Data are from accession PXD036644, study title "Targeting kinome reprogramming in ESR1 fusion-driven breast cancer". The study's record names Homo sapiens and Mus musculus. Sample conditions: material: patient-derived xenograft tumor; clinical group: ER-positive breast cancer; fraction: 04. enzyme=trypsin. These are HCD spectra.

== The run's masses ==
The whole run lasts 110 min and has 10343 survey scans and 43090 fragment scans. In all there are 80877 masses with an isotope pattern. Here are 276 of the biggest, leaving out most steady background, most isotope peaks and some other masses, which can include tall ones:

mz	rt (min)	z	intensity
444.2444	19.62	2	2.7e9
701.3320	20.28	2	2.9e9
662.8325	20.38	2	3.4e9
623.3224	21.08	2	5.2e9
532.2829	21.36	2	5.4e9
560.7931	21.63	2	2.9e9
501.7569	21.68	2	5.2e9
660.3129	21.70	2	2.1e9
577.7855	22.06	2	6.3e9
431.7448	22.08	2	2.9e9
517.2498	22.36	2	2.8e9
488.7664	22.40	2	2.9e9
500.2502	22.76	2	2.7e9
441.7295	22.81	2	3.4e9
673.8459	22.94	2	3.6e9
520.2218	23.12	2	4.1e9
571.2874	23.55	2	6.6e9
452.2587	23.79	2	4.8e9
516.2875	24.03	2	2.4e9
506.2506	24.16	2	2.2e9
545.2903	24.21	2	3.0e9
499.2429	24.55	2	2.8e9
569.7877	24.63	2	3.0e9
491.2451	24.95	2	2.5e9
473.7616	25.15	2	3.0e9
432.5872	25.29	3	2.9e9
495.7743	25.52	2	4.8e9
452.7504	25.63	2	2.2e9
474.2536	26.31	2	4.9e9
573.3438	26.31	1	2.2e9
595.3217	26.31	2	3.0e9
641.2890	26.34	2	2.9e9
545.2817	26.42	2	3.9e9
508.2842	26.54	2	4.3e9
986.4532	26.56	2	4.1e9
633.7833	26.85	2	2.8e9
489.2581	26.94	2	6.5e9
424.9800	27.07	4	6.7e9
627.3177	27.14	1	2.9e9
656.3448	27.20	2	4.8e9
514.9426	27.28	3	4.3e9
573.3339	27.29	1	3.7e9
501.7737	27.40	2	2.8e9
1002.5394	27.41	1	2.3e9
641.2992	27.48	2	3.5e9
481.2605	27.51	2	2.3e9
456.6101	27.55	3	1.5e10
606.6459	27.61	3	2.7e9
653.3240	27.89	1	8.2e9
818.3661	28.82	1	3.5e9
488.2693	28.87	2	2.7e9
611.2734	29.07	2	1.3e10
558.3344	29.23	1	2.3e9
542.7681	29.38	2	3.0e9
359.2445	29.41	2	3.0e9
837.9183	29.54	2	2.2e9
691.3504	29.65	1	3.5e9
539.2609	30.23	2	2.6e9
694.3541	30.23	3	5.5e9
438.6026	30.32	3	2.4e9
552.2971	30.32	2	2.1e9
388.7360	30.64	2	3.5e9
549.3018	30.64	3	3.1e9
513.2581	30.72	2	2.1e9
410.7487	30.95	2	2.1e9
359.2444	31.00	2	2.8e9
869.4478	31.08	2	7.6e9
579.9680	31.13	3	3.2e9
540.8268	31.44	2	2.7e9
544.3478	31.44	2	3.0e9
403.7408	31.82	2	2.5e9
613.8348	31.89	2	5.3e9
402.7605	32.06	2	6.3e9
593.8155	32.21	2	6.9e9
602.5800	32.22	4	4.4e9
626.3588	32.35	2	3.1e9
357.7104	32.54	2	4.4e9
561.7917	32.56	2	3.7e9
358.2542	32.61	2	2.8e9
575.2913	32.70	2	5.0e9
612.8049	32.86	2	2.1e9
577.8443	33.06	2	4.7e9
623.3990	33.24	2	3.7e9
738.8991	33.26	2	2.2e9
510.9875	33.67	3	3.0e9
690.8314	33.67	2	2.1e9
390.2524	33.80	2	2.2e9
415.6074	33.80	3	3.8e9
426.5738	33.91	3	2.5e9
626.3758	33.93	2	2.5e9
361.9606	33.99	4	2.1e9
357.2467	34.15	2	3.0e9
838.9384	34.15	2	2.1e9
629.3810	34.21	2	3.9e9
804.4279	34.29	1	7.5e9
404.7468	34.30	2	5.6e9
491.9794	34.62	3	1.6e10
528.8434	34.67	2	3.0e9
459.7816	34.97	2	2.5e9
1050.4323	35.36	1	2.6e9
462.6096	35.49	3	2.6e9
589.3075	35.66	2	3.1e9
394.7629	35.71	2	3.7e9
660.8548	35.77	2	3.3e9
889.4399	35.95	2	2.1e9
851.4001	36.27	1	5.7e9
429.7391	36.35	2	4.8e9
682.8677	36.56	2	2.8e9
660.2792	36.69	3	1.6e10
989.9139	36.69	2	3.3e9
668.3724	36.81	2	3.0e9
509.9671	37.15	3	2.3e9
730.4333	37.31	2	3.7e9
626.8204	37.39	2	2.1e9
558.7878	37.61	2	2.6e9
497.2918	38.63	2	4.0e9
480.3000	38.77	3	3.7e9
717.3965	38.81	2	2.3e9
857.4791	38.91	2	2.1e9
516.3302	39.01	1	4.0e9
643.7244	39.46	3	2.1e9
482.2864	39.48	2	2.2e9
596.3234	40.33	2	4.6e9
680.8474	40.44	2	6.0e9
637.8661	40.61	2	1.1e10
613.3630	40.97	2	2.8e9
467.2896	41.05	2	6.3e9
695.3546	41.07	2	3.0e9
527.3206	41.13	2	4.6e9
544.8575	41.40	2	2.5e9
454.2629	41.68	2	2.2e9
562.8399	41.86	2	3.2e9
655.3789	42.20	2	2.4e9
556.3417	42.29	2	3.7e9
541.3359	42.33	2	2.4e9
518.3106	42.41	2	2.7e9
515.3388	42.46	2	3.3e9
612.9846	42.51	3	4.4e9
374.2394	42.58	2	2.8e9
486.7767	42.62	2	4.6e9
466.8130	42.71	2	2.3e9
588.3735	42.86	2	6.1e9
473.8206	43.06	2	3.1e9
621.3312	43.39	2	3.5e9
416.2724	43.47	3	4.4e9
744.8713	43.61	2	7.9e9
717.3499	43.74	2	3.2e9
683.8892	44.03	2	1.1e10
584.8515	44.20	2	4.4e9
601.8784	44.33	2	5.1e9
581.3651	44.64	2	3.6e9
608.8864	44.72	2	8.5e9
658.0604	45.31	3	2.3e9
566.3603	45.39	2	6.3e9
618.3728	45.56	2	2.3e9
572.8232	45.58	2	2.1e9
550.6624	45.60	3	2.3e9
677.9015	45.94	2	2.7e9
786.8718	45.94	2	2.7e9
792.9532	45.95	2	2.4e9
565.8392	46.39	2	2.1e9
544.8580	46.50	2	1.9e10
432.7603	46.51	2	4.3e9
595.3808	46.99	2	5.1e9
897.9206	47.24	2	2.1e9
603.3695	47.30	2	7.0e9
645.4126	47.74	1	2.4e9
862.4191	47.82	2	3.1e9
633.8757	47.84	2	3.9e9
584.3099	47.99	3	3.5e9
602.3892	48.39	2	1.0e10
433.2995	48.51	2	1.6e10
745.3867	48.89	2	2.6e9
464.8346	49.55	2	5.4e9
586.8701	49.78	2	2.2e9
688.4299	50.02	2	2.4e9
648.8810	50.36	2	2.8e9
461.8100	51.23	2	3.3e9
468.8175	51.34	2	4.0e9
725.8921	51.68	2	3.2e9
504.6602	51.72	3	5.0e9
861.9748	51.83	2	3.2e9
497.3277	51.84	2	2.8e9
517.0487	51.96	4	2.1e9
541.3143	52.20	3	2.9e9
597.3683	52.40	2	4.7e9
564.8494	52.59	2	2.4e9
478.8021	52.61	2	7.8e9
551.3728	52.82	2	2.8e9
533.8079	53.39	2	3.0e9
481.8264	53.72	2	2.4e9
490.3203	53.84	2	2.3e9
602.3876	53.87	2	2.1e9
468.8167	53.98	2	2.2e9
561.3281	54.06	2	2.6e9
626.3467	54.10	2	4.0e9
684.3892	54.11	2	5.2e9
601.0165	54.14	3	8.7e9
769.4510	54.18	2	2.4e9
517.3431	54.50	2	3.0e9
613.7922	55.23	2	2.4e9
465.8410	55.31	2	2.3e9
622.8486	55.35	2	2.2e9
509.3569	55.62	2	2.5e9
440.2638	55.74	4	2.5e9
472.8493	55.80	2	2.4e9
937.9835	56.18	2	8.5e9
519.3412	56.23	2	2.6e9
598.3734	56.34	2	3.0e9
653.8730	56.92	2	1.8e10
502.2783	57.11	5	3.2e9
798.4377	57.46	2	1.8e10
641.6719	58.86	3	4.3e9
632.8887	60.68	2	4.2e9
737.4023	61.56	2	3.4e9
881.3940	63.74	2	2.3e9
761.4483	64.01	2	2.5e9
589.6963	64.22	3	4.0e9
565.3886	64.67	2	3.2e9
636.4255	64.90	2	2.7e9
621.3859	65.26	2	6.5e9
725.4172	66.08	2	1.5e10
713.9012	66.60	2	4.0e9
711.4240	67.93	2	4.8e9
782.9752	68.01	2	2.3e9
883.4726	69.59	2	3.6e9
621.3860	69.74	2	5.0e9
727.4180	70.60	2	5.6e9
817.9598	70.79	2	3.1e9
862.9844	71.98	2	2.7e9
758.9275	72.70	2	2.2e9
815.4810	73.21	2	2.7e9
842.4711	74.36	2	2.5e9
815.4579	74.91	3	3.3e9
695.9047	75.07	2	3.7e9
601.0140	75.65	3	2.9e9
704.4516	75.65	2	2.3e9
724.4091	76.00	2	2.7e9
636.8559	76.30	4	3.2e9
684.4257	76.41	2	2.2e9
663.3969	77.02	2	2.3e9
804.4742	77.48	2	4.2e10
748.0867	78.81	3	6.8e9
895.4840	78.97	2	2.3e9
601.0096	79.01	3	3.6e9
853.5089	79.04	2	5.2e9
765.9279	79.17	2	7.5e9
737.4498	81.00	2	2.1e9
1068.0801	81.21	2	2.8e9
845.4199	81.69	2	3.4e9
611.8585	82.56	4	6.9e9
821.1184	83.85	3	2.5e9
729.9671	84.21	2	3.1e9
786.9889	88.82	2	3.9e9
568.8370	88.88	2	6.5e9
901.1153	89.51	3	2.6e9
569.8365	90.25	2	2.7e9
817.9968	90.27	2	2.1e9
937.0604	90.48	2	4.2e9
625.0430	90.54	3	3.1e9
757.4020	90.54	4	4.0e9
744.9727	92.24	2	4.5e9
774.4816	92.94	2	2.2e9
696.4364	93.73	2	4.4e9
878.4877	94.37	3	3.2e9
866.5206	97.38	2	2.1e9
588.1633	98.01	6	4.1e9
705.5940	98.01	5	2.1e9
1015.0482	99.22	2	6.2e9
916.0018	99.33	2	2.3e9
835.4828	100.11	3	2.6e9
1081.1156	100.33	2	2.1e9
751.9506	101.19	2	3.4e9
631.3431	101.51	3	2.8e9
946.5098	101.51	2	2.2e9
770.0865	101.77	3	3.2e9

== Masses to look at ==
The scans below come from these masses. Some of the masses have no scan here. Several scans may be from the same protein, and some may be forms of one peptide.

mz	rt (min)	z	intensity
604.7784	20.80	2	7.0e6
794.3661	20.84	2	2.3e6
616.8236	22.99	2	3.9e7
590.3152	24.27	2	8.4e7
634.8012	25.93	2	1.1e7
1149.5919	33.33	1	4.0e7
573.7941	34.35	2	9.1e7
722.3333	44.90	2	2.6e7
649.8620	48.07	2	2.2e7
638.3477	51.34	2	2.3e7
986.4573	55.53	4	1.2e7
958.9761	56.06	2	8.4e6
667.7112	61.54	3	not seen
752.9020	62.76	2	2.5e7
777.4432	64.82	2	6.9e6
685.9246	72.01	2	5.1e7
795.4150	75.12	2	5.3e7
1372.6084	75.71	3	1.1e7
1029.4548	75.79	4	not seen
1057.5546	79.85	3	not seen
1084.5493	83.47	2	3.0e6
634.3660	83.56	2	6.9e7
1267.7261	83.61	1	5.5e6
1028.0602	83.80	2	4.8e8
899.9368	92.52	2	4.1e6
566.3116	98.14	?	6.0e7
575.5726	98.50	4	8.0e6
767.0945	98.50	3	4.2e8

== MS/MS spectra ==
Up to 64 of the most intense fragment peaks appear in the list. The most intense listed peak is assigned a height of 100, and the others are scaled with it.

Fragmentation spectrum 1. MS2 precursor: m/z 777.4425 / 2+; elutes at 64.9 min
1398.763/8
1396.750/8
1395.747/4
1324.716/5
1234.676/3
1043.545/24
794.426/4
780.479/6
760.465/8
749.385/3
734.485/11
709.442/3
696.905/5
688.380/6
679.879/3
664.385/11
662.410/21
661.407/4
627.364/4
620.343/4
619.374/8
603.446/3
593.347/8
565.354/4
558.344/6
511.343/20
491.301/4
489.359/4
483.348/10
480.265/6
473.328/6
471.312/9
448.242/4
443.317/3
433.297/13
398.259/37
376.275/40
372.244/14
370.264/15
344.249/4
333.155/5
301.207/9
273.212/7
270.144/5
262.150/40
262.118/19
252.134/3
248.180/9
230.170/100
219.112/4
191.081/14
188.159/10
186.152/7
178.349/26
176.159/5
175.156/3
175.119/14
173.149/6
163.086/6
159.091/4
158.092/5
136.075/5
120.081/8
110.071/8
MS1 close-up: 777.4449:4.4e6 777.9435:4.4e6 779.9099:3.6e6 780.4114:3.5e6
Peak assignments:
158.09	y1-NH3
175.12	y1
230.17	tag ion
252.13	PTA-H2O internal
262.15	y2
270.14	PTA internal
370.26	a2
398.26	b2
483.35	a3
511.34	b3
709.44	b5
780.48	b6
1043.55	y10
Proposed peptides:
- [TMT6plex]-PAIPTAVNLADSR, probability 99%
Protein: Serine/arginine repetitive matrix protein 2 (SRRM2, Q9UQ35, Homo sapiens)

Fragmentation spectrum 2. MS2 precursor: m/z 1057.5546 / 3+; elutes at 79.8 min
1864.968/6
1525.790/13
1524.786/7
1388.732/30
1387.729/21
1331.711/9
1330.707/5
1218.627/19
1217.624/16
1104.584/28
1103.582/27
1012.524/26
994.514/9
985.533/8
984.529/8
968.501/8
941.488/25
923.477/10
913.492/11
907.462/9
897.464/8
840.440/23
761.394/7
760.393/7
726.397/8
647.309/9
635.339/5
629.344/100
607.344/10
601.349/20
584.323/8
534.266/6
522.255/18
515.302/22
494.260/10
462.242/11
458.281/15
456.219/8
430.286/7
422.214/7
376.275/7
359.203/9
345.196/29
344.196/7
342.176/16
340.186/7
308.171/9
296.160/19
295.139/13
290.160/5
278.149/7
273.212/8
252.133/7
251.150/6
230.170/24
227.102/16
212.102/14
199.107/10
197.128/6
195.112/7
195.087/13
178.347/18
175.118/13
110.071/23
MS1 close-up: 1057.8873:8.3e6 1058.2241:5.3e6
Peak assignments:
110.07	Imm-H
175.12	y1
195.09	HG internal
195.11	PP internal
197.13	PV internal
199.11	PT internal
212.10	NP internal
227.10	PE internal
230.17	tag ion
251.15	LH internal
278.15	PPT-H2O internal
296.16	PPT internal
308.17	LHG internal
340.19	PEL internal
342.18	y3-NH3
344.20	PVF internal
345.20	b1
359.20	y3
422.21	HGIN internal
430.29	a2
456.22	y4-NH3
458.28	b2
515.30	b3
522.26	PPTPE internal
534.27	PELHG internal
601.35	a4
629.34	b4
635.34	PPTPEL internal
647.31	y6
726.40	b5
760.39	y7
840.44	b6
907.46	y8
913.49	a7
923.48	b7-H2O
941.49	b7
968.50	b17-H2O++
984.53	a8
985.53	a8 isotope
994.51	b8-H2O
1012.52	b8
1103.58	y10
1104.58	y10 isotope
1217.62	y11
1218.63	y11 isotope
1330.71	y12
1387.73	y13
1388.73	y13 isotope
1524.79	y14
Proposed peptides:
- [TMT6plex]-DLGNPNTAPPTPELHGINPVFLSSNPSR, probability 99%
Protein: Polyhomeotic-like protein 1 (PHC1, P78364, Homo sapiens)

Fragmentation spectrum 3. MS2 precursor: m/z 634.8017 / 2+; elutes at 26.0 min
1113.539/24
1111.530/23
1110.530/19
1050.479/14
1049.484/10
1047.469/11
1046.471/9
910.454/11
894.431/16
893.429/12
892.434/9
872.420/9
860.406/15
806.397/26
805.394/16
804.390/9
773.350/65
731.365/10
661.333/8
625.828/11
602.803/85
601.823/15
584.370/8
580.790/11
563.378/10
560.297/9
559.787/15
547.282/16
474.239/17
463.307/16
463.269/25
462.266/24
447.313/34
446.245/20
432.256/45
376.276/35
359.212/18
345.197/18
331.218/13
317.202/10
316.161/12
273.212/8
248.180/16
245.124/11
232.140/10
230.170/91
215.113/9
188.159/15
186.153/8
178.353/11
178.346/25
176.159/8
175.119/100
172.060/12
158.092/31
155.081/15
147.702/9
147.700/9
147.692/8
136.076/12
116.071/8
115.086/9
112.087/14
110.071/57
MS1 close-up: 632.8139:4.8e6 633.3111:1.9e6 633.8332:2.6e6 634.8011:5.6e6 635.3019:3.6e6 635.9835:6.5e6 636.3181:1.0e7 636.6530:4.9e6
Peak assignments:
112.09	Imm-R-NH3
158.09	y1-NH3
175.12	y1
215.11	y2-NH3
230.17	tag ion
232.14	y2
316.16	y3-NH3
317.20	a1
345.20	b1
432.26	y4
446.25	a2
474.24	b2
547.28	y5
602.80	prec-CH4SO++
731.37	y7-CH4SO
773.35	b5-CH4SO
860.41	y8-CH4SO
872.42	b6-CH4SO
Proposed peptides:
- [TMT6plex]-DEM[Oxidation]TDVTGR, probability 85%
- something else, probability 15%
Protein: Protein argonaute-2 (AGO2, Q9UKV8, Homo sapiens)

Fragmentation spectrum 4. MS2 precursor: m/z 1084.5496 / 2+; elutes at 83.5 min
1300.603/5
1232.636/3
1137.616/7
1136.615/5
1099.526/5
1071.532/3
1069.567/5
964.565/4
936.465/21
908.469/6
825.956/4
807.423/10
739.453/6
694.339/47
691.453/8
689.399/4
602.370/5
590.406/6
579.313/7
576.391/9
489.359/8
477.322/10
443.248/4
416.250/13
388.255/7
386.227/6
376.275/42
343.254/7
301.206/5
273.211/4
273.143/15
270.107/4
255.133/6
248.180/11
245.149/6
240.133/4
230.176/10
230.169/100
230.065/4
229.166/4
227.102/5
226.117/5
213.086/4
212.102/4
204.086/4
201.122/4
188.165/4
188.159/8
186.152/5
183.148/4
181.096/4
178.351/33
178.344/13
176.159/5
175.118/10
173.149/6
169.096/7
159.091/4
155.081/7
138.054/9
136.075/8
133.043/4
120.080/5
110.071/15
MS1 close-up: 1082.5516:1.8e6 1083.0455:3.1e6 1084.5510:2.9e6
Peak assignments:
136.08	Imm-Y
159.09	Imm-W
230.17	tag ion
376.28	y1
388.26	a1
416.25	b1
489.36	y2
576.39	y3
579.31	b2
694.34	b3
739.45	y4
807.42	b4
908.47	a5
936.47	b5
1069.57	y7
1071.53	a6
1099.53	b6
1232.64	y8
1300.60	b8
Proposed peptides:
- [TMT6plex]-WYDLEYSNEYSLK[TMT6plex], probability 99%
Protein: CCAAT/enhancer-binding protein zeta (CEBPZ, Q03701, Homo sapiens)

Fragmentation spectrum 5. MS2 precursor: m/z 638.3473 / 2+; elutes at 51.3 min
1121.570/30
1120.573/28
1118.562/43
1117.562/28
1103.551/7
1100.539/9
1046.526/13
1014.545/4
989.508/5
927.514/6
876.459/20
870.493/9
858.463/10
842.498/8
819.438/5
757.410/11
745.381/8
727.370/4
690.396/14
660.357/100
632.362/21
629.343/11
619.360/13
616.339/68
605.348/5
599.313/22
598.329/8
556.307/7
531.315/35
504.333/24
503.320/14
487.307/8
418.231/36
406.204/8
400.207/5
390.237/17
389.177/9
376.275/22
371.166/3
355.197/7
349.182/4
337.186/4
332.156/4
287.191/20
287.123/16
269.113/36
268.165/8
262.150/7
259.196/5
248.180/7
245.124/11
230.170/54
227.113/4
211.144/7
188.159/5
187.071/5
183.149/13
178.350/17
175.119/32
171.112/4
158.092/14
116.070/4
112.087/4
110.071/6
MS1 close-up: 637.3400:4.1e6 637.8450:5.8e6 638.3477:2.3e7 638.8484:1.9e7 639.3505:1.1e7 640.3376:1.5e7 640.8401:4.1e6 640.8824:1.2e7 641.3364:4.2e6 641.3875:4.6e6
Peak assignments:
112.09	Imm-R-NH3
158.09	y1-NH3
171.11	LG internal
175.12	y1
183.15	PL-CO internal
211.14	PL internal
230.17	tag ion
245.12	y2-NH3
259.20	a1
262.15	y2
268.17	PLG internal
287.19	b1
332.16	y3-NH3
349.18	y3
355.20	PLGS internal
389.18	y4-NH3
390.24	a2
406.20	y4
418.23	b2
503.32	a3
531.32	b3
598.33	y6-H2O
599.31	y6-NH3
616.34	y6
629.34	prec-H2O++
632.36	a4
660.36	b4
727.37	y7-H2O
745.38	y7
757.41	b5
842.50	a6
858.46	y8
870.49	b6
927.51	b7
989.51	y9
1014.55	b8
Proposed peptides:
- [TMT6plex]-GMLEPLGSSR, probability 99%
Protein: Serine/arginine repetitive matrix protein 2 (SRRM2, Q9UQ35, Homo sapiens)

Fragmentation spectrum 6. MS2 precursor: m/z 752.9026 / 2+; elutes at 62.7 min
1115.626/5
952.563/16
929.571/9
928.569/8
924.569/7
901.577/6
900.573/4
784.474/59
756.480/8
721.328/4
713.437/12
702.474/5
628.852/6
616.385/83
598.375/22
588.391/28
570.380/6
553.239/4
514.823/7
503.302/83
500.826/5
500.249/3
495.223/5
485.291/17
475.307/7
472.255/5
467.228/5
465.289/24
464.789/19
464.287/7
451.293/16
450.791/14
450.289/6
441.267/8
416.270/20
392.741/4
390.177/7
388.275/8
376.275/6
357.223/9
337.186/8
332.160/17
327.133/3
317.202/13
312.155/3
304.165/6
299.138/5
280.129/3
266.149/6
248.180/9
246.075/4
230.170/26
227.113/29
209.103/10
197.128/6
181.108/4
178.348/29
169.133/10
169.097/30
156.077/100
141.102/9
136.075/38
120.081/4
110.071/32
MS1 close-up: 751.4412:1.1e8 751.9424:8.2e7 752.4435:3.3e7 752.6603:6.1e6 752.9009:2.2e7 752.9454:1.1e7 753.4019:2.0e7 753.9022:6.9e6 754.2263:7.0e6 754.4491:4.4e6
Peak assignments:
110.07	Imm-H
136.08	Imm-Y
141.10	PA-CO internal
156.08	y1
169.10	PA internal
209.10	y2-H2O
227.11	y2
230.17	tag ion
266.15	PAP internal
299.14	YY-CO internal
317.20	b1
327.13	YY internal
332.16	PAY internal
337.19	PAPA internal
388.28	a2
390.18	y3
416.27	b2
475.31	a3
485.29	b3-H2O
495.22	PAYY internal
500.25	PAPAY internal
503.30	b3
553.24	y4
588.39	a4
598.38	b4-H2O
616.39	b4
713.44	b5
721.33	y6
756.48	a6
784.47	b6
924.57	a8
952.56	b8
1115.63	b9
Proposed peptides:
- [TMT6plex]-SVSIPAPAYYAH, probability 99%
Protein: Protein argonaute-2 (AGO2, Q9UKV8, Homo sapiens) (or a close relative)

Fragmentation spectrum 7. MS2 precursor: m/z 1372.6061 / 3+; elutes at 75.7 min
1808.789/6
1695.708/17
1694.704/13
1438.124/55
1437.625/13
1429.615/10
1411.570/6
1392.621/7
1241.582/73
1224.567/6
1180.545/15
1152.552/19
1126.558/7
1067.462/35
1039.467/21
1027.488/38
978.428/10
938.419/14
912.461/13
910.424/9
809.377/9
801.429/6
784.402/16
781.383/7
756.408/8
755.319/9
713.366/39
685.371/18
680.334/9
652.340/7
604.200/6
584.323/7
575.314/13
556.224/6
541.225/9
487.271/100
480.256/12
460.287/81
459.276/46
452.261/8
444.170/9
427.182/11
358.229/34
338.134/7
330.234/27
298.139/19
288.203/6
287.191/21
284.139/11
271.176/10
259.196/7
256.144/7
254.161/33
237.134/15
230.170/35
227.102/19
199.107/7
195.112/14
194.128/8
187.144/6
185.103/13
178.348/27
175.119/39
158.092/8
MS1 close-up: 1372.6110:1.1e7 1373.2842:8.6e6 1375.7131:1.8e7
Peak assignments:
158.09	y1-NH3
175.12	y1
199.11	EP-CO internal
227.10	EP internal
230.17	tag ion
254.16	PR internal
256.14	PW-CO internal
259.20	a1
271.18	y2-NH3
284.14	PW internal
287.19	b1
288.20	y2
298.14	AEP internal
330.23	a2
358.23	b2
427.18	AEPE internal
444.17	PWC[Carbamidomethyl] internal
459.28	a3
460.29	y4
480.26	PRPE internal
487.27	b3
541.23	PEAQD internal
556.22	PEAEE internal
575.31	y5
584.32	b4
604.20	PWC[Carbamidomethyl]C[Carbamidomethyl] internal
680.33	PRPEAE internal
685.37	a5
713.37	b5
756.41	a6
784.40	b6
912.46	b7
978.43	y8
1027.49	b8
1126.56	b9
1224.57	b10-NH3
1241.58	b10
1411.57	y11
1437.63	y23++
1438.12	y23++ isotope
1694.70	y13
1695.71	y13 isotope
Proposed peptides:
- [TMT6plex]-GAEPEAQDVDPRPEAEEEELPWC[Carbamidomethyl]C[Carbamidomethyl]IC[Carbamidomethyl]NEDATLR isolated at M+1, probability 98%
Protein: Abscission/NoCut checkpoint regulator (ZFYVE19, Q96K21, Homo sapiens)

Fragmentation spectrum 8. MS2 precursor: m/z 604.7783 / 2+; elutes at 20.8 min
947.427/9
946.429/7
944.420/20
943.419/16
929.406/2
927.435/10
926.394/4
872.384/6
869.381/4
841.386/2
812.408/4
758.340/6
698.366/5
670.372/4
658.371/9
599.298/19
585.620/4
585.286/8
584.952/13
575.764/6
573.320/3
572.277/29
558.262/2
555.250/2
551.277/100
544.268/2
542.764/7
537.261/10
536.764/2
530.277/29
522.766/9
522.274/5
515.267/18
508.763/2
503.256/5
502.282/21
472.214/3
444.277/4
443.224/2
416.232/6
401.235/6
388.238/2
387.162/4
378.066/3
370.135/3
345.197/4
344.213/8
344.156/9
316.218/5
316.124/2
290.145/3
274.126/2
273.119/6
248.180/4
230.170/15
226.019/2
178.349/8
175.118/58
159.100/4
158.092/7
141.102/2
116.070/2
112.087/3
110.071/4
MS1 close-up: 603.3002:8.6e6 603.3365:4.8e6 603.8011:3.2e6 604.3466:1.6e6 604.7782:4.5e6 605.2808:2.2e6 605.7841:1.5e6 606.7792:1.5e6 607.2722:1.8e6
Peak assignments: no assignments
Proposed peptides: none found

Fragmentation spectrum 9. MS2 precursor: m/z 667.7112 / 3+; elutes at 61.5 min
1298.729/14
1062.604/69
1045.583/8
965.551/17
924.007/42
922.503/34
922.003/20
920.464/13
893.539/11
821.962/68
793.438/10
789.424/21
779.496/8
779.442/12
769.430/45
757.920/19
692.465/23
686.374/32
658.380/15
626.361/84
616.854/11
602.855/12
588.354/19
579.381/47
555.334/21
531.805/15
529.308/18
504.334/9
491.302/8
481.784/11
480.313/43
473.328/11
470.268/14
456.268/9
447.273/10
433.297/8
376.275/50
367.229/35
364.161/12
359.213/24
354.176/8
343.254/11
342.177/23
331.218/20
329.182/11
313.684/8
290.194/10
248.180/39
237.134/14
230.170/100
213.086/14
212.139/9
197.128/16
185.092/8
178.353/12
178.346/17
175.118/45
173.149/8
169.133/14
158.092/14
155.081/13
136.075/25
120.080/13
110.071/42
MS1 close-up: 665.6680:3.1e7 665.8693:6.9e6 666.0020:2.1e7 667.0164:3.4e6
Peak assignments:
158.09	y1-NH3
175.12	y1
230.17	tag ion
331.22	a1
354.18	PANA internal
359.21	b1
456.27	b2
470.27	b6++
531.81	y11++
555.33	b3
616.85	b9++
658.38	y13++
686.37	b4
757.92	b12++
769.43	y8
793.44	b13++
821.96	y16++
922.50	b6-NH3
965.55	y10
1045.58	y11-NH3
1062.60	y11
1298.73	y13-NH3
Proposed peptides:
- [TMT6plex]-EPVMPRPPVPANALGAR, probability 99%
Protein: Polypeptide N-acetylgalactosaminyltransferase 12 (GALNT12, Q8IXK2, Homo sapiens)

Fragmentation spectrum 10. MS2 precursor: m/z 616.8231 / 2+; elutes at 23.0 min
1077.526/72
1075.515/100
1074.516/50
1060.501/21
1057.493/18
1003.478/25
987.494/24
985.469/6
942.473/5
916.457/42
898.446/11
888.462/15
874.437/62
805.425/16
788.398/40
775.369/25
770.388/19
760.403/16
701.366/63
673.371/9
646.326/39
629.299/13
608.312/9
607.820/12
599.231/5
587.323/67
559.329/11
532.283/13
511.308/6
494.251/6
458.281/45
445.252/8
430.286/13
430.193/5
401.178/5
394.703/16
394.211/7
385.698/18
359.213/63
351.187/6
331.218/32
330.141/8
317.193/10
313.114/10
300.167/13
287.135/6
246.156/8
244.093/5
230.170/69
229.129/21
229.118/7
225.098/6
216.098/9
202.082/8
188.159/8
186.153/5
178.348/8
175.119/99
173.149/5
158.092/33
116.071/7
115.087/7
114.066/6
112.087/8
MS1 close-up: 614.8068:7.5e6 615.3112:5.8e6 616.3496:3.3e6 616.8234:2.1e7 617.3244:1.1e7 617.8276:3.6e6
Peak assignments:
112.09	Imm-R-NH3
158.09	y1-NH3
175.12	y1
202.08	NS internal
216.10	SQ internal
229.12	VE internal
229.13	y2-NH3
230.17	tag ion
244.09	EN internal
246.16	y2
287.14	SQA internal
300.17	y3-NH3
317.19	y3
330.14	NSQ internal
331.22	a1
359.21	b1
401.18	NSQA internal
430.19	VENS internal
430.29	a2
445.25	y4
458.28	b2
532.28	y5
559.33	a3
587.32	b3
607.82	prec-H2O++
608.31	prec-NH3++
629.30	y6-NH3
646.33	y6
673.37	a4
701.37	b4
760.40	a5
770.39	b5-H2O
775.37	y7
788.40	b5
874.44	y8
888.46	a6
898.45	b6-H2O
916.46	b6
987.49	b7
Proposed peptides:
- [TMT6plex]-EVENSQAAR, probability 99%
Protein: Protein FAM204A (FAM204A, Q9H8W3, Homo sapiens)

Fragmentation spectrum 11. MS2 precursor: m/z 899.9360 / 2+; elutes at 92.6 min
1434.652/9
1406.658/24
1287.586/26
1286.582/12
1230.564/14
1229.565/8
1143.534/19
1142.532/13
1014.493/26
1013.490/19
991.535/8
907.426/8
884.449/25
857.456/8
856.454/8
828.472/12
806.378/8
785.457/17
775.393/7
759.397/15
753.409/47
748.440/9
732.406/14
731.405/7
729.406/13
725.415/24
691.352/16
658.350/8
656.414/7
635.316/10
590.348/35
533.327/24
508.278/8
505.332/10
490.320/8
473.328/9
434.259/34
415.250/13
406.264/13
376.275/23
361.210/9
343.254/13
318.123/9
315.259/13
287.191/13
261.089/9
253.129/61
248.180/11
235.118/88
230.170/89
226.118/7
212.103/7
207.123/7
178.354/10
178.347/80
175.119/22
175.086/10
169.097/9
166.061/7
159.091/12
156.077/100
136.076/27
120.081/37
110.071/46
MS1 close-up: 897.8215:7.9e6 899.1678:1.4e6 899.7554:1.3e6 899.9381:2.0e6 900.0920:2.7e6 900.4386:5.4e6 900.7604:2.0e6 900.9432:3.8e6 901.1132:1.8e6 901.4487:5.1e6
Peak assignments:
110.07	Imm-H
120.08	Imm-F
136.08	Imm-Y
156.08	y1
230.17	tag ion
235.12	y2-H2O
253.13	y2
287.19	b1
406.26	a2
434.26	b2
505.33	a3
533.33	b3
590.35	b4
725.42	a5
753.41	b5
856.45	a6
857.46	a6 isotope
884.45	b6
1013.49	b7
1142.53	b8
1229.57	b9
1286.58	b10
Proposed peptides:
- [TMT6plex]-GFVGYMEESGFLPH, probability 99%
Protein: Transmembrane 9 superfamily member 1 (TM9SF1, O15321, Homo sapiens)

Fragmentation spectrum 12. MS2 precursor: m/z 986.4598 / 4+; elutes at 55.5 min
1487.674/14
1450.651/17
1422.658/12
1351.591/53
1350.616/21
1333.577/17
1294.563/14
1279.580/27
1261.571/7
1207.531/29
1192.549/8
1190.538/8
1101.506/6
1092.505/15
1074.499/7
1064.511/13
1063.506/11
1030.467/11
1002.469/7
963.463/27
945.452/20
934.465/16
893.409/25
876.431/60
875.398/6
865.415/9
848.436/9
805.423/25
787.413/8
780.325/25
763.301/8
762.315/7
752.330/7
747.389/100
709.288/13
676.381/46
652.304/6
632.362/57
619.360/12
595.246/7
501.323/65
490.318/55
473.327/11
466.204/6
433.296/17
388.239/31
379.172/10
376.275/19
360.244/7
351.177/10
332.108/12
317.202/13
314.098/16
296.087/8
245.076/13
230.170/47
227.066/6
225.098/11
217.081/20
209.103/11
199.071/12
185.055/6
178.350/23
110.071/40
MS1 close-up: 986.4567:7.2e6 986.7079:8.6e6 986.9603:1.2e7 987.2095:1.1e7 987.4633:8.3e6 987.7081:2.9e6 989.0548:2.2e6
Peak assignments:
110.07	Imm-H
199.07	ES-H2O internal
209.10	HA internal
217.08	ES internal
225.10	SH internal
227.07	DE-H2O internal
230.17	tag ion
245.08	DE internal
314.10	DES-H2O internal
317.20	b1
332.11	DES internal
360.24	a2
376.28	y1
379.17	PGSH internal
388.24	b2
433.30	y2
466.20	PGSHS internal
473.33	a3
490.32	y3
501.32	b3
595.25	PGSHSE internal
619.36	y4
632.36	b4
676.38	y5
747.39	b5
787.41	y6-H2O
805.42	y6
848.44	a6
876.43	b6
934.47	y7
945.45	b7-H2O
963.46	b7
1063.51	y8
1064.51	a8
1074.50	b8-H2O
1092.51	b8
1190.54	y21++
1192.55	y9
1207.53	b9
1261.57	y10-H2O
1279.58	y10
1294.56	b10
1333.58	b11-H2O
1350.62	y11
1351.59	b11
1422.66	a12
1450.65	b12
1487.67	y12
Proposed peptides:
- [TMT6plex]-SALMDESEDSGVIPGSHSENALHASEEEEGEGGK[TMT6plex], probability 99%
Protein: Serine/threonine-protein kinase D2 (PRKD2, Q9BZL6, Homo sapiens)

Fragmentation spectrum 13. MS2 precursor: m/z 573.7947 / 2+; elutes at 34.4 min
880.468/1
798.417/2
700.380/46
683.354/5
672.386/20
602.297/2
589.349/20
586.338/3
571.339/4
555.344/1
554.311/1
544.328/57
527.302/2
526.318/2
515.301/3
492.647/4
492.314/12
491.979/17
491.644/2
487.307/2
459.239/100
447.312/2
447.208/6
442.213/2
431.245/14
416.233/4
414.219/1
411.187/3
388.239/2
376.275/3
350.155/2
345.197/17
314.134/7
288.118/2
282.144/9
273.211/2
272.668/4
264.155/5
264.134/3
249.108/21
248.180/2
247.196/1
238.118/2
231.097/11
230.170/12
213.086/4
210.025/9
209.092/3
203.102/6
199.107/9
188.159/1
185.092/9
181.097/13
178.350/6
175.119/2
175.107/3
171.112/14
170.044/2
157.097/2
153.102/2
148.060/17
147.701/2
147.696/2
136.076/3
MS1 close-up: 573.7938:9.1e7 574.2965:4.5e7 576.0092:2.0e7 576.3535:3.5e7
Peak assignments:
148.06	y1
171.11	PT-CO internal
175.11	TT-CO internal
181.10	PT-H2O internal
185.09	TT-H2O internal
199.11	PT internal
203.10	TT internal
230.17	tag ion
231.10	y2-H2O
249.11	y2
345.20	b1
350.16	y3
431.25	a2
442.21	b2-NH3
447.21	y4
459.24	b2
544.33	a3
554.31	b3-H2O
672.39	a4
683.35	b4-NH3
700.38	b4
880.47	b6-H2O
Proposed peptides:
- [TMT6plex]-DNIQPTTE, probability 99%
Protein: Thyroid hormone receptor-associated protein 3 (THRAP3, Q9Y2W1, Homo sapiens)

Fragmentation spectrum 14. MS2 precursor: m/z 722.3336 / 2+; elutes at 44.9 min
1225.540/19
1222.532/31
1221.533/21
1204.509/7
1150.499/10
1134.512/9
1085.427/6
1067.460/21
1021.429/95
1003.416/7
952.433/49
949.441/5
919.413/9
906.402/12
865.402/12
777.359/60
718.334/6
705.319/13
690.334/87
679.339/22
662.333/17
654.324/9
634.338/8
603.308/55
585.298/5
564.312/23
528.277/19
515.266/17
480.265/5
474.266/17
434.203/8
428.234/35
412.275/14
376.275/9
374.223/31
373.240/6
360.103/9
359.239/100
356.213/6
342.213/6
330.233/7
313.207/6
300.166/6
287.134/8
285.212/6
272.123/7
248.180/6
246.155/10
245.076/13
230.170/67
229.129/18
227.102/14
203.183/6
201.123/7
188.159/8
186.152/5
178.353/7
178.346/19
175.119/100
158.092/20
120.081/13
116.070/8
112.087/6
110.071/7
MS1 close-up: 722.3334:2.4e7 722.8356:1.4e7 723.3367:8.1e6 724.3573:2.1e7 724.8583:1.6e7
Peak assignments:
112.09	Imm-R-NH3
120.08	Imm-F
158.09	y1-NH3
175.12	y1
229.13	y2-NH3
230.17	tag ion
246.16	y2
342.21	y3-NH3
359.24	y3
360.10	DED internal
428.23	b2-CH4SO
474.27	y4
515.27	b3-CH4SO
585.30	y5-H2O
603.31	y5
662.33	b4-CH4SO
690.33	prec-CH4SO++
718.33	y6
777.36	b5-CH4SO
865.40	y7
906.40	b6-CH4SO
952.43	y8
1021.43	b7-CH4SO
1067.46	y9
1085.43	b7
1134.51	b8-CH4SO
Proposed peptides:
- [TMT6plex]-M[Oxidation]DSFDEDLAR, probability 99%
Protein: Thyroid hormone receptor-associated protein 3 (THRAP3, Q9Y2W1, Homo sapiens)

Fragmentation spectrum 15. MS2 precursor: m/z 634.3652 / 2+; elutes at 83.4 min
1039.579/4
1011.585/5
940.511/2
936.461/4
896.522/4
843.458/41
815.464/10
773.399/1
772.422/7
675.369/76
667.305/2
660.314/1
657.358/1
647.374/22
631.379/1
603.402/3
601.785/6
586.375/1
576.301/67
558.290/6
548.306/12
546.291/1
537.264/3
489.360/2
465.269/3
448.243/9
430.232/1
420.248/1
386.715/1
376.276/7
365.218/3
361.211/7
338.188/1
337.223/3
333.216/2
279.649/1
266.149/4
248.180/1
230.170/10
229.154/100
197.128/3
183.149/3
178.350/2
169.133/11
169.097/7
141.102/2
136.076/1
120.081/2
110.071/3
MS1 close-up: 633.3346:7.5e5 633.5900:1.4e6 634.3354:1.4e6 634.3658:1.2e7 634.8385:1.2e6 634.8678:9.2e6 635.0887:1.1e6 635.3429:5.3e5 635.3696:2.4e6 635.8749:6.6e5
Peak assignments:
141.10	PA-CO internal
169.10	PA internal
169.13	VP-CO internal
197.13	VP internal
229.15	y2
230.17	tag ion
266.15	PAP internal
333.22	a1
361.21	b1
365.22	VPAP internal
420.25	a2
430.23	b2-H2O
448.24	b2
548.31	a3
558.29	b3-H2O
576.30	b3
647.37	a4
657.36	b4-H2O
675.37	b4
772.42	b5
815.46	a6
843.46	b6
940.51	b7
1011.59	a8
1039.58	b8
Proposed peptides:
- [TMT6plex]-MSQVPAPVPL, probability 99%
Protein: Serine/arginine repetitive matrix protein 2 (SRRM2, Q9UQ35, Homo sapiens)

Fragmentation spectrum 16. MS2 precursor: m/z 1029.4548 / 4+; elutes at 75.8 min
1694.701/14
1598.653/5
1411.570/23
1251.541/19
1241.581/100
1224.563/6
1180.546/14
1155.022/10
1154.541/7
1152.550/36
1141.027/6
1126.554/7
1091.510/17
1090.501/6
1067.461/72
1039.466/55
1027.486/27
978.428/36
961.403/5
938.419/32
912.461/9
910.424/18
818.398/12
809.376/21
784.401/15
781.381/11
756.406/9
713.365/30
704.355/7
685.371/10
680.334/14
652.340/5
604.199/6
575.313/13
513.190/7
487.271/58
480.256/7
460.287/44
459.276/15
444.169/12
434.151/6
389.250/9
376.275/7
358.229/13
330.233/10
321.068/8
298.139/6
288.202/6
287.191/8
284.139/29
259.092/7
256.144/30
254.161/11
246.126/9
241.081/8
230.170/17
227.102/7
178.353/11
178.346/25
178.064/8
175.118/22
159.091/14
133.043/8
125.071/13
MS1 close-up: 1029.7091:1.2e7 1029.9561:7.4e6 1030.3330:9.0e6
Peak assignments:
133.04	Imm-C(cam)
159.09	Imm-W
175.12	y1
227.10	EP internal
230.17	tag ion
241.08	EE-H2O internal
254.16	PR internal
256.14	PW-CO internal
259.09	EE internal
284.14	PW internal
287.19	b1
288.20	y2
298.14	AEP internal
321.07	C[Carbamidomethyl]C[Carbamidomethyl] internal
330.23	a2
358.23	b2
389.25	y3
434.15	C[Carbamidomethyl]C[Carbamidomethyl]I internal
444.17	PWC[Carbamidomethyl] internal
459.28	a3
460.29	y4
480.26	PRPE internal
487.27	b3
575.31	y5
604.20	PWC[Carbamidomethyl]C[Carbamidomethyl] internal
680.33	PRPEAE internal
685.37	a5
704.36	y6
713.37	b5
756.41	a6
784.40	b6
818.40	y7
912.46	b7
961.40	y8-NH3
978.43	y8
1027.49	b8
1091.51	y9
1126.55	b9
1224.56	b10-NH3
1241.58	b10
1251.54	y10
1411.57	y11
1694.70	y13
Proposed peptides:
- [TMT6plex]-GAEPEAQDVDPRPEAEEEELPWC[Carbamidomethyl]C[Carbamidomethyl]IC[Carbamidomethyl]NEDATLR, probability 99%
Protein: Abscission/NoCut checkpoint regulator (ZFYVE19, Q96K21, Homo sapiens)

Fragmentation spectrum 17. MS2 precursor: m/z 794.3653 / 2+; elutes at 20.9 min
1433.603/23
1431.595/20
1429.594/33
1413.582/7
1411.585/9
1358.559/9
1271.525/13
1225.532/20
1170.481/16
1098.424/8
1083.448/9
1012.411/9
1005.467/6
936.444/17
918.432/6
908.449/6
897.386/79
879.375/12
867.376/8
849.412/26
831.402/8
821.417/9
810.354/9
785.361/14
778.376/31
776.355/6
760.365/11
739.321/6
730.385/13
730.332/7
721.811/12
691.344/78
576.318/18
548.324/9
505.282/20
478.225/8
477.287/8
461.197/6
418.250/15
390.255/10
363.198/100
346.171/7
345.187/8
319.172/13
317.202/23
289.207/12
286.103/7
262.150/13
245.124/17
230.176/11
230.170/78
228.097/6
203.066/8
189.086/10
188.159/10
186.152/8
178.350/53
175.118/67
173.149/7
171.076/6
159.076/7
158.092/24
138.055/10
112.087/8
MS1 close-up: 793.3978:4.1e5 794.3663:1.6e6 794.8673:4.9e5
Peak assignments:
112.09	Imm-R-NH3
158.09	y1-NH3
159.08	SA internal
171.08	TS-H2O internal
175.12	y1
189.09	TS internal
203.07	DS internal
230.17	tag ion
245.12	y2-NH3
262.15	y2
289.21	a1
317.20	b1
345.19	y3-H2O
346.17	y3-NH3
363.20	y3
390.26	a2
418.25	b2
461.20	y4-NH3
477.29	a3
478.23	y4
505.28	b3
548.32	a4
576.32	b4
691.34	b5
739.32	y7
760.37	b6-H2O
778.38	b6
785.36	prec-H2O++
810.35	y8
821.42	a7
831.40	b7-H2O
849.41	b7
879.38	y9-H2O
897.39	y9
908.45	a8
918.43	b8-H2O
936.44	b8
1005.47	b9-H2O
1012.41	y10
1083.45	y11
1170.48	y12
1225.53	b11
1271.53	y13
Proposed peptides:
- [TMT6plex]-STSADSASSSDTSR, probability 99%
Protein: Serine/arginine repetitive matrix protein 2 (SRRM2, Q9UQ35, Homo sapiens)

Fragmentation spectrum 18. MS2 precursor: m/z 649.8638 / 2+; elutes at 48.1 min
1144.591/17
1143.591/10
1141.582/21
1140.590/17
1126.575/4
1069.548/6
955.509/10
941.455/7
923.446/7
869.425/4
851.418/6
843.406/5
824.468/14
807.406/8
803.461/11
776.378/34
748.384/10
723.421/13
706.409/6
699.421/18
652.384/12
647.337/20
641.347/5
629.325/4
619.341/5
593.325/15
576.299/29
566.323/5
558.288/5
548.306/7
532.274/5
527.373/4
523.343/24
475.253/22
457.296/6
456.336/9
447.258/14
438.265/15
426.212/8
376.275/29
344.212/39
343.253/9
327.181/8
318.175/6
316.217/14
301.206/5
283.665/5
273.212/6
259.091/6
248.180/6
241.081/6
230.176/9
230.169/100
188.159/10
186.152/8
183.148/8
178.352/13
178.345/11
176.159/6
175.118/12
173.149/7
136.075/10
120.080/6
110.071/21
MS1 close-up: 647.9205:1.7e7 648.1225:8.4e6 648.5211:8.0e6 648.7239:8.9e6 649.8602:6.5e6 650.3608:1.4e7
Peak assignments:
120.08	Imm-F
230.17	tag ion
316.22	a1
344.21	b1
376.28	y1
447.26	a2
475.25	b2
523.34	y2
548.31	a3
558.29	b3-H2O
576.30	b3
619.34	a4
629.33	b4-H2O
641.35	prec-NH3++
647.34	b4
652.38	y3
723.42	y4
748.38	a5
776.38	b5
824.47	y5
923.45	b6
955.51	y6
Proposed peptides:
- [TMT6plex]-NMTAEFK[TMT6plex], probability 99%
Protein: Ribosomal RNA processing protein 1 homolog B (RRP1B, Q14684, Homo sapiens)

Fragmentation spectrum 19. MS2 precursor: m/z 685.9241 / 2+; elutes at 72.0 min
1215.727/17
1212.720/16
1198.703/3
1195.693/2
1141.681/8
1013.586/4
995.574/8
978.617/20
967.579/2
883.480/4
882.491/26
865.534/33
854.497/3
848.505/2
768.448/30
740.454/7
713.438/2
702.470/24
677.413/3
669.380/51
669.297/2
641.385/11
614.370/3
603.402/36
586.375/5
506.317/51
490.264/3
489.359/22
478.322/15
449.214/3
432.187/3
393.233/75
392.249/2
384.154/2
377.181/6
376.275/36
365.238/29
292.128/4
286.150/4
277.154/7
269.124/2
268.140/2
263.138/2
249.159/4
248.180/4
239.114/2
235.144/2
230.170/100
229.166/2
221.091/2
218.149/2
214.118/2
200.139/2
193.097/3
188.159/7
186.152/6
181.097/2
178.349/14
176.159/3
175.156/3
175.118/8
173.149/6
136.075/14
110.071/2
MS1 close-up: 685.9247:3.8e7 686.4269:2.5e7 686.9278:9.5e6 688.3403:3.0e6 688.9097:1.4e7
Peak assignments:
136.08	Imm-Y
214.12	VN internal
230.17	tag ion
235.14	YV-CO internal
249.16	IY-CO internal
263.14	YV internal
277.15	IY internal
365.24	a1
376.28	y1
377.18	YVN internal
393.23	b1
478.32	a2
489.36	y2
490.26	IYVN internal
506.32	b2
586.38	y3-NH3
603.40	y3
641.39	a3
669.38	b3
677.41	prec-NH3++
702.47	y4
740.45	a4
768.45	b4
848.51	y5-NH3
854.50	a5
865.53	y5
882.49	b5
967.58	a6
978.62	y6
995.57	b6
Proposed peptides:
- [TMT6plex]-YIYVNLK[TMT6plex], probability 99%
Protein: Transmembrane 9 superfamily member 1 (TM9SF1, O15321, Homo sapiens)

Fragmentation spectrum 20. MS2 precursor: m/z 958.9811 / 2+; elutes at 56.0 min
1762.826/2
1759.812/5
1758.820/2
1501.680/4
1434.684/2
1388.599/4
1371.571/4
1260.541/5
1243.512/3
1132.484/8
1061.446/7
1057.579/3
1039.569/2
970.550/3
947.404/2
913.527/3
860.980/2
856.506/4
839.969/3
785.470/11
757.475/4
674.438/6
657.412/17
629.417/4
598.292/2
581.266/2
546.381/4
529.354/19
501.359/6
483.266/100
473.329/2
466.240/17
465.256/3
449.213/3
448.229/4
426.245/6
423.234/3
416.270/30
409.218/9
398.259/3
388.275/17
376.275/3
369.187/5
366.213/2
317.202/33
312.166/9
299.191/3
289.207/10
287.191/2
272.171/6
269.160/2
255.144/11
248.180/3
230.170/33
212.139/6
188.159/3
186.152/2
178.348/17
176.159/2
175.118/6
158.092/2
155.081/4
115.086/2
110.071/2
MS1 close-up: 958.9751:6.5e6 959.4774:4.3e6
Peak assignments:
155.08	GP internal
158.09	y1-NH3
175.12	y1
230.17	tag ion
255.14	y2-NH3
272.17	y2
289.21	a1
312.17	y3-NH3
317.20	b1
388.28	a2
398.26	b2-H2O
409.22	y4-NH3
416.27	b2
426.25	y4
466.24	y5-NH3
483.27	y5
501.36	a3
529.35	b3
581.27	y6-NH3
598.29	y6
629.42	a4
657.41	b4
757.48	a5
785.47	b5
856.51	b6
913.53	b7
947.40	y9
970.55	b8
1039.57	b9-H2O
1057.58	b9
1061.45	y11
1132.48	y12
1243.51	y13-NH3
1260.54	y13
1371.57	y14-NH3
1388.60	y14
1434.68	b12
1501.68	y15
Proposed peptides:
- [TMT6plex]-SVLQQAGGSMMDGPGPR, probability 99%
Protein: Serine/arginine repetitive matrix protein 2 (SRRM2, Q9UQ35, Homo sapiens)

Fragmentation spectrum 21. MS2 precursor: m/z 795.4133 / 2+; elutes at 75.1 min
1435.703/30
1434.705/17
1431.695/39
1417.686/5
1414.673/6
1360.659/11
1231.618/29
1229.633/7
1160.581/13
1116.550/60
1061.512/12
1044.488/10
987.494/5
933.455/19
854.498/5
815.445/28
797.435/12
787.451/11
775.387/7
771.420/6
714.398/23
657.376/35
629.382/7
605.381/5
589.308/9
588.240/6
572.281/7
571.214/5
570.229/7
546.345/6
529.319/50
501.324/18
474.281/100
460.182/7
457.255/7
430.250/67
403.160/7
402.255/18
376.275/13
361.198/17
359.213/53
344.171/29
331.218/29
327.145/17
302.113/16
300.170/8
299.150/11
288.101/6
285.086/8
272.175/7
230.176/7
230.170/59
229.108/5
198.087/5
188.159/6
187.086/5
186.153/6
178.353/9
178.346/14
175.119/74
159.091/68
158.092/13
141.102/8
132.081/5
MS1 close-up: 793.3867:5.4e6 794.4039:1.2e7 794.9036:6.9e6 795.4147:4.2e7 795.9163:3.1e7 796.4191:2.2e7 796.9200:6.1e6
Peak assignments:
158.09	y1-NH3
159.09	Imm-W
175.12	y1
230.17	tag ion
272.18	LW-CO internal
300.17	LW internal
302.11	WD internal
331.22	a1
344.17	y2-NH3
359.21	b1
361.20	y2
402.26	a2
403.16	TWD internal
430.25	b2
457.26	y3-NH3
460.18	GTWD internal
474.28	y3
501.32	a3
529.32	b3
572.28	y4-NH3
589.31	y4
629.38	a4
657.38	b4
714.40	b5
775.39	y5
787.45	a6
797.44	b6-H2O
815.45	b6
933.46	y7
1044.49	y8-NH3
1061.51	y8
1116.55	b8
1160.58	y9
1229.63	b9
1231.62	y10
Proposed peptides:
- [TMT6plex]-EAVQGTWDLWR, probability 99%
Protein: Serum amyloid A-4 protein (Saa4, P31532, Mus musculus)

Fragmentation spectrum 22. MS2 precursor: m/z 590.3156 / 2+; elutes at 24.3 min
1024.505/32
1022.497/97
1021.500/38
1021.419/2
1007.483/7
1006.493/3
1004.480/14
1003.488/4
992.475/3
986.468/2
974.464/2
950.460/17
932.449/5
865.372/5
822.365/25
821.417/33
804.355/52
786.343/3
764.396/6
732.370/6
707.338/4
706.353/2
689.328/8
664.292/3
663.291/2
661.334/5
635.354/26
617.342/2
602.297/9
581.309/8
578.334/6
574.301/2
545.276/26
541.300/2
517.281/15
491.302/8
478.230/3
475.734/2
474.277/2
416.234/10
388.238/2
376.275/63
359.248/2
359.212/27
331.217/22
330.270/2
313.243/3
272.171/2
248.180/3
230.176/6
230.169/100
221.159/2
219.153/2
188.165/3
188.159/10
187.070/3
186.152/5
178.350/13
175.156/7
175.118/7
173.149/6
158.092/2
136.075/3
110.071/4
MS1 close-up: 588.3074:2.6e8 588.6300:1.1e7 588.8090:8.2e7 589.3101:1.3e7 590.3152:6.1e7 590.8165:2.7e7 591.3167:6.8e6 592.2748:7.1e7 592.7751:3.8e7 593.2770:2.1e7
Peak assignments:
187.07	GE internal
230.17	tag ion
331.22	a1
359.21	b1
359.25	y1-NH3
376.28	y1
388.24	a2
416.23	b2
474.28	y2-NH3
491.30	y2
517.28	a3
545.28	b3
574.30	a4
578.33	y3
581.31	prec-H2O++
602.30	b4
617.34	y4-H2O
635.35	y4
661.33	a5
689.33	b5
764.40	y5
786.34	b6-H2O
804.36	b6
821.42	y6
Proposed peptides:
- [TMT6plex]-EGEGSDK[TMT6plex], probability 99%
Protein: Thyroid hormone receptor-associated protein 3 (THRAP3, Q9Y2W1, Homo sapiens)

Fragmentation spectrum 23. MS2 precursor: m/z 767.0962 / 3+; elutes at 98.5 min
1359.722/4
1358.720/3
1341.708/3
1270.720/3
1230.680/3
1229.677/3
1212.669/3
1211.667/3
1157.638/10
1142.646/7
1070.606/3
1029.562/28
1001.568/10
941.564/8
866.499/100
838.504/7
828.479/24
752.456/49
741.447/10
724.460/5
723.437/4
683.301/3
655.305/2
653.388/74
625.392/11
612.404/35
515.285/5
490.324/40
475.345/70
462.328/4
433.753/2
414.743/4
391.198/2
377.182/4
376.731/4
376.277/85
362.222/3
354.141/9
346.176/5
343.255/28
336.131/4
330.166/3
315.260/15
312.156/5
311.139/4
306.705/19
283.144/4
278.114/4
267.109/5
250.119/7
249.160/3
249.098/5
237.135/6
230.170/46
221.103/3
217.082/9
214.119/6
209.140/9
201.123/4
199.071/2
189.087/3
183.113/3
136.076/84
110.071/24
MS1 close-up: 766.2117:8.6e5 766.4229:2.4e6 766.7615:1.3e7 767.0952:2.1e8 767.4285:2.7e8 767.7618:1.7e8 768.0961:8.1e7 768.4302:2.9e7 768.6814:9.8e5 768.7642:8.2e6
Peak assignments:
110.07	Imm-H
136.08	Imm-Y
183.11	LS-H2O internal
189.09	SE-CO internal
199.07	SE-H2O internal
201.12	LS internal
209.14	HV-CO internal
214.12	VN internal
217.08	SE internal
230.17	tag ion
237.14	HV internal
249.10	EH-H2O internal
250.12	NY-CO internal
267.11	EH internal
278.11	NY internal
283.14	FY-CO internal
306.71	y3++
311.14	FY internal
312.16	LSE-H2O internal
315.26	a1
330.17	LSE internal
336.13	SEH-H2O internal
343.26	b1
354.14	SEH internal
362.22	y4-H2O++
376.28	y1
377.18	YVN internal
391.20	NYL internal
414.74	y5++
462.33	a2
475.35	y2
490.32	b2
612.40	y3
625.39	a3
653.39	b3
723.44	y4-H2O
724.46	a4
741.45	y4
752.46	b4
828.48	y5
838.50	a5
866.50	b5
941.56	y6
1001.57	a6
1029.56	b6
1070.61	y7
1142.65	b7
1157.64	y8
1211.67	b8-H2O
1212.67	b8-H2O isotope
1229.68	b8
1230.68	b8 isotope
1270.72	y9
1358.72	b9
1359.72	b9 isotope
Proposed peptides:
- [TMT6plex]-IFYVNYLSELSEHVK[TMT6plex], probability 99%
Protein: Rho GTPase-activating protein 1 (Arhgap1, Q5FWK3, Mus musculus)

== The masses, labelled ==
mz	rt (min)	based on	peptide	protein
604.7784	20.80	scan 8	unknown	-
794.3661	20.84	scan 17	[TMT6plex]-STSADSASSSDTSR	SRRM2
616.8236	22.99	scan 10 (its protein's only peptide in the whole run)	[TMT6plex]-EVENSQAAR	FAM204A (rests on one peptide)
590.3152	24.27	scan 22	[TMT6plex]-EGEGSDK[TMT6plex]	THRAP3
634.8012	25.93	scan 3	[TMT6plex]-DEM[Oxidation]TDVTGR	AGO2
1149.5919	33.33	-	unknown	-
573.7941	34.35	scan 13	[TMT6plex]-DNIQPTTE	THRAP3
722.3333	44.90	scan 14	[TMT6plex]-M[Oxidation]DSFDEDLAR	THRAP3
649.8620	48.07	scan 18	[TMT6plex]-NMTAEFK[TMT6plex]	RRP1B
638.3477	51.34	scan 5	[TMT6plex]-GMLEPLGSSR	SRRM2
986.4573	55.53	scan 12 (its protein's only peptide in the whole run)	[TMT6plex]-SALMDESEDSGVIPGSHSENALHASEEEEGEGGK[TMT6plex]	PRKD2 (rests on one peptide)
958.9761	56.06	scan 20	[TMT6plex]-SVLQQAGGSMMDGPGPR	SRRM2
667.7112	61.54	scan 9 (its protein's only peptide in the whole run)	[TMT6plex]-EPVMPRPPVPANALGAR	GALNT12 (rests on one peptide)
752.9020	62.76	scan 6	[TMT6plex]-SVSIPAPAYYAH	AGO2 (or a close relative)
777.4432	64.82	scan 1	[TMT6plex]-PAIPTAVNLADSR	SRRM2
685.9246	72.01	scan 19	[TMT6plex]-YIYVNLK[TMT6plex]	TM9SF1
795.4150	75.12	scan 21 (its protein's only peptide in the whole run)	[TMT6plex]-EAVQGTWDLWR	Saa4 (rests on one peptide)
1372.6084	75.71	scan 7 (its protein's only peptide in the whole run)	[TMT6plex]-GAEPEAQDVDPRPEAEEEELPWC[Carbamidomethyl]C[Carbamidomethyl]IC[Carbamidomethyl]NEDATLR isolated at M+1	ZFYVE19 (rests on one peptide)
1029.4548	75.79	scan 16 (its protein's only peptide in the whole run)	[TMT6plex]-GAEPEAQDVDPRPEAEEEELPWC[Carbamidomethyl]C[Carbamidomethyl]IC[Carbamidomethyl]NEDATLR	ZFYVE19 (rests on one peptide)
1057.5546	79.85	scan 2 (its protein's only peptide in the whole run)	[TMT6plex]-DLGNPNTAPPTPELHGINPVFLSSNPSR	PHC1 (rests on one peptide)
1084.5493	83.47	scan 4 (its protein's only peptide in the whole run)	[TMT6plex]-WYDLEYSNEYSLK[TMT6plex]	CEBPZ (rests on one peptide)
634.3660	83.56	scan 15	[TMT6plex]-MSQVPAPVPL	SRRM2
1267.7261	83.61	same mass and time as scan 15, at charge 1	[TMT6plex]-MSQVPAPVPL	SRRM2
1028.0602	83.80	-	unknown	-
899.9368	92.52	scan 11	[TMT6plex]-GFVGYMEESGFLPH	TM9SF1
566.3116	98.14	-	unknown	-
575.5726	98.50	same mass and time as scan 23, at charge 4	[TMT6plex]-IFYVNYLSELSEHVK[TMT6plex]	Arhgap1
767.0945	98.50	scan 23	[TMT6plex]-IFYVNYLSELSEHVK[TMT6plex]	Arhgap1

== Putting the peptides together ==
- Scans 1, 5, 15, 17 and 20: 5 peptides of Serine/arginine repetitive matrix protein 2 (SRRM2, Q9UQ35, Homo sapiens). These scans cover residues 263-276, 2134-2143, 2147-2163, 2208-2217 and 2248-2260 of its 2752 residues.
- Scans 3 and 6: 2 peptides of Protein argonaute-2 (AGO2, Q9UKV8, Homo sapiens). These scans cover residues 403-411 and 796-807 of its 859 residues. 1 of the peptides could also come from a close relative.
- Scans 11 and 19: 2 peptides of Transmembrane 9 superfamily member 1 (TM9SF1, O15321, Homo sapiens). These scans cover residues 140-153 and 598-604 of its 606 residues.
- Scans 13, 14 and 22: 3 peptides of Thyroid hormone receptor-associated protein 3 (THRAP3, Q9Y2W1, Homo sapiens). These scans cover residues 573-582, 887-893 and 948-955 of its 955 residues.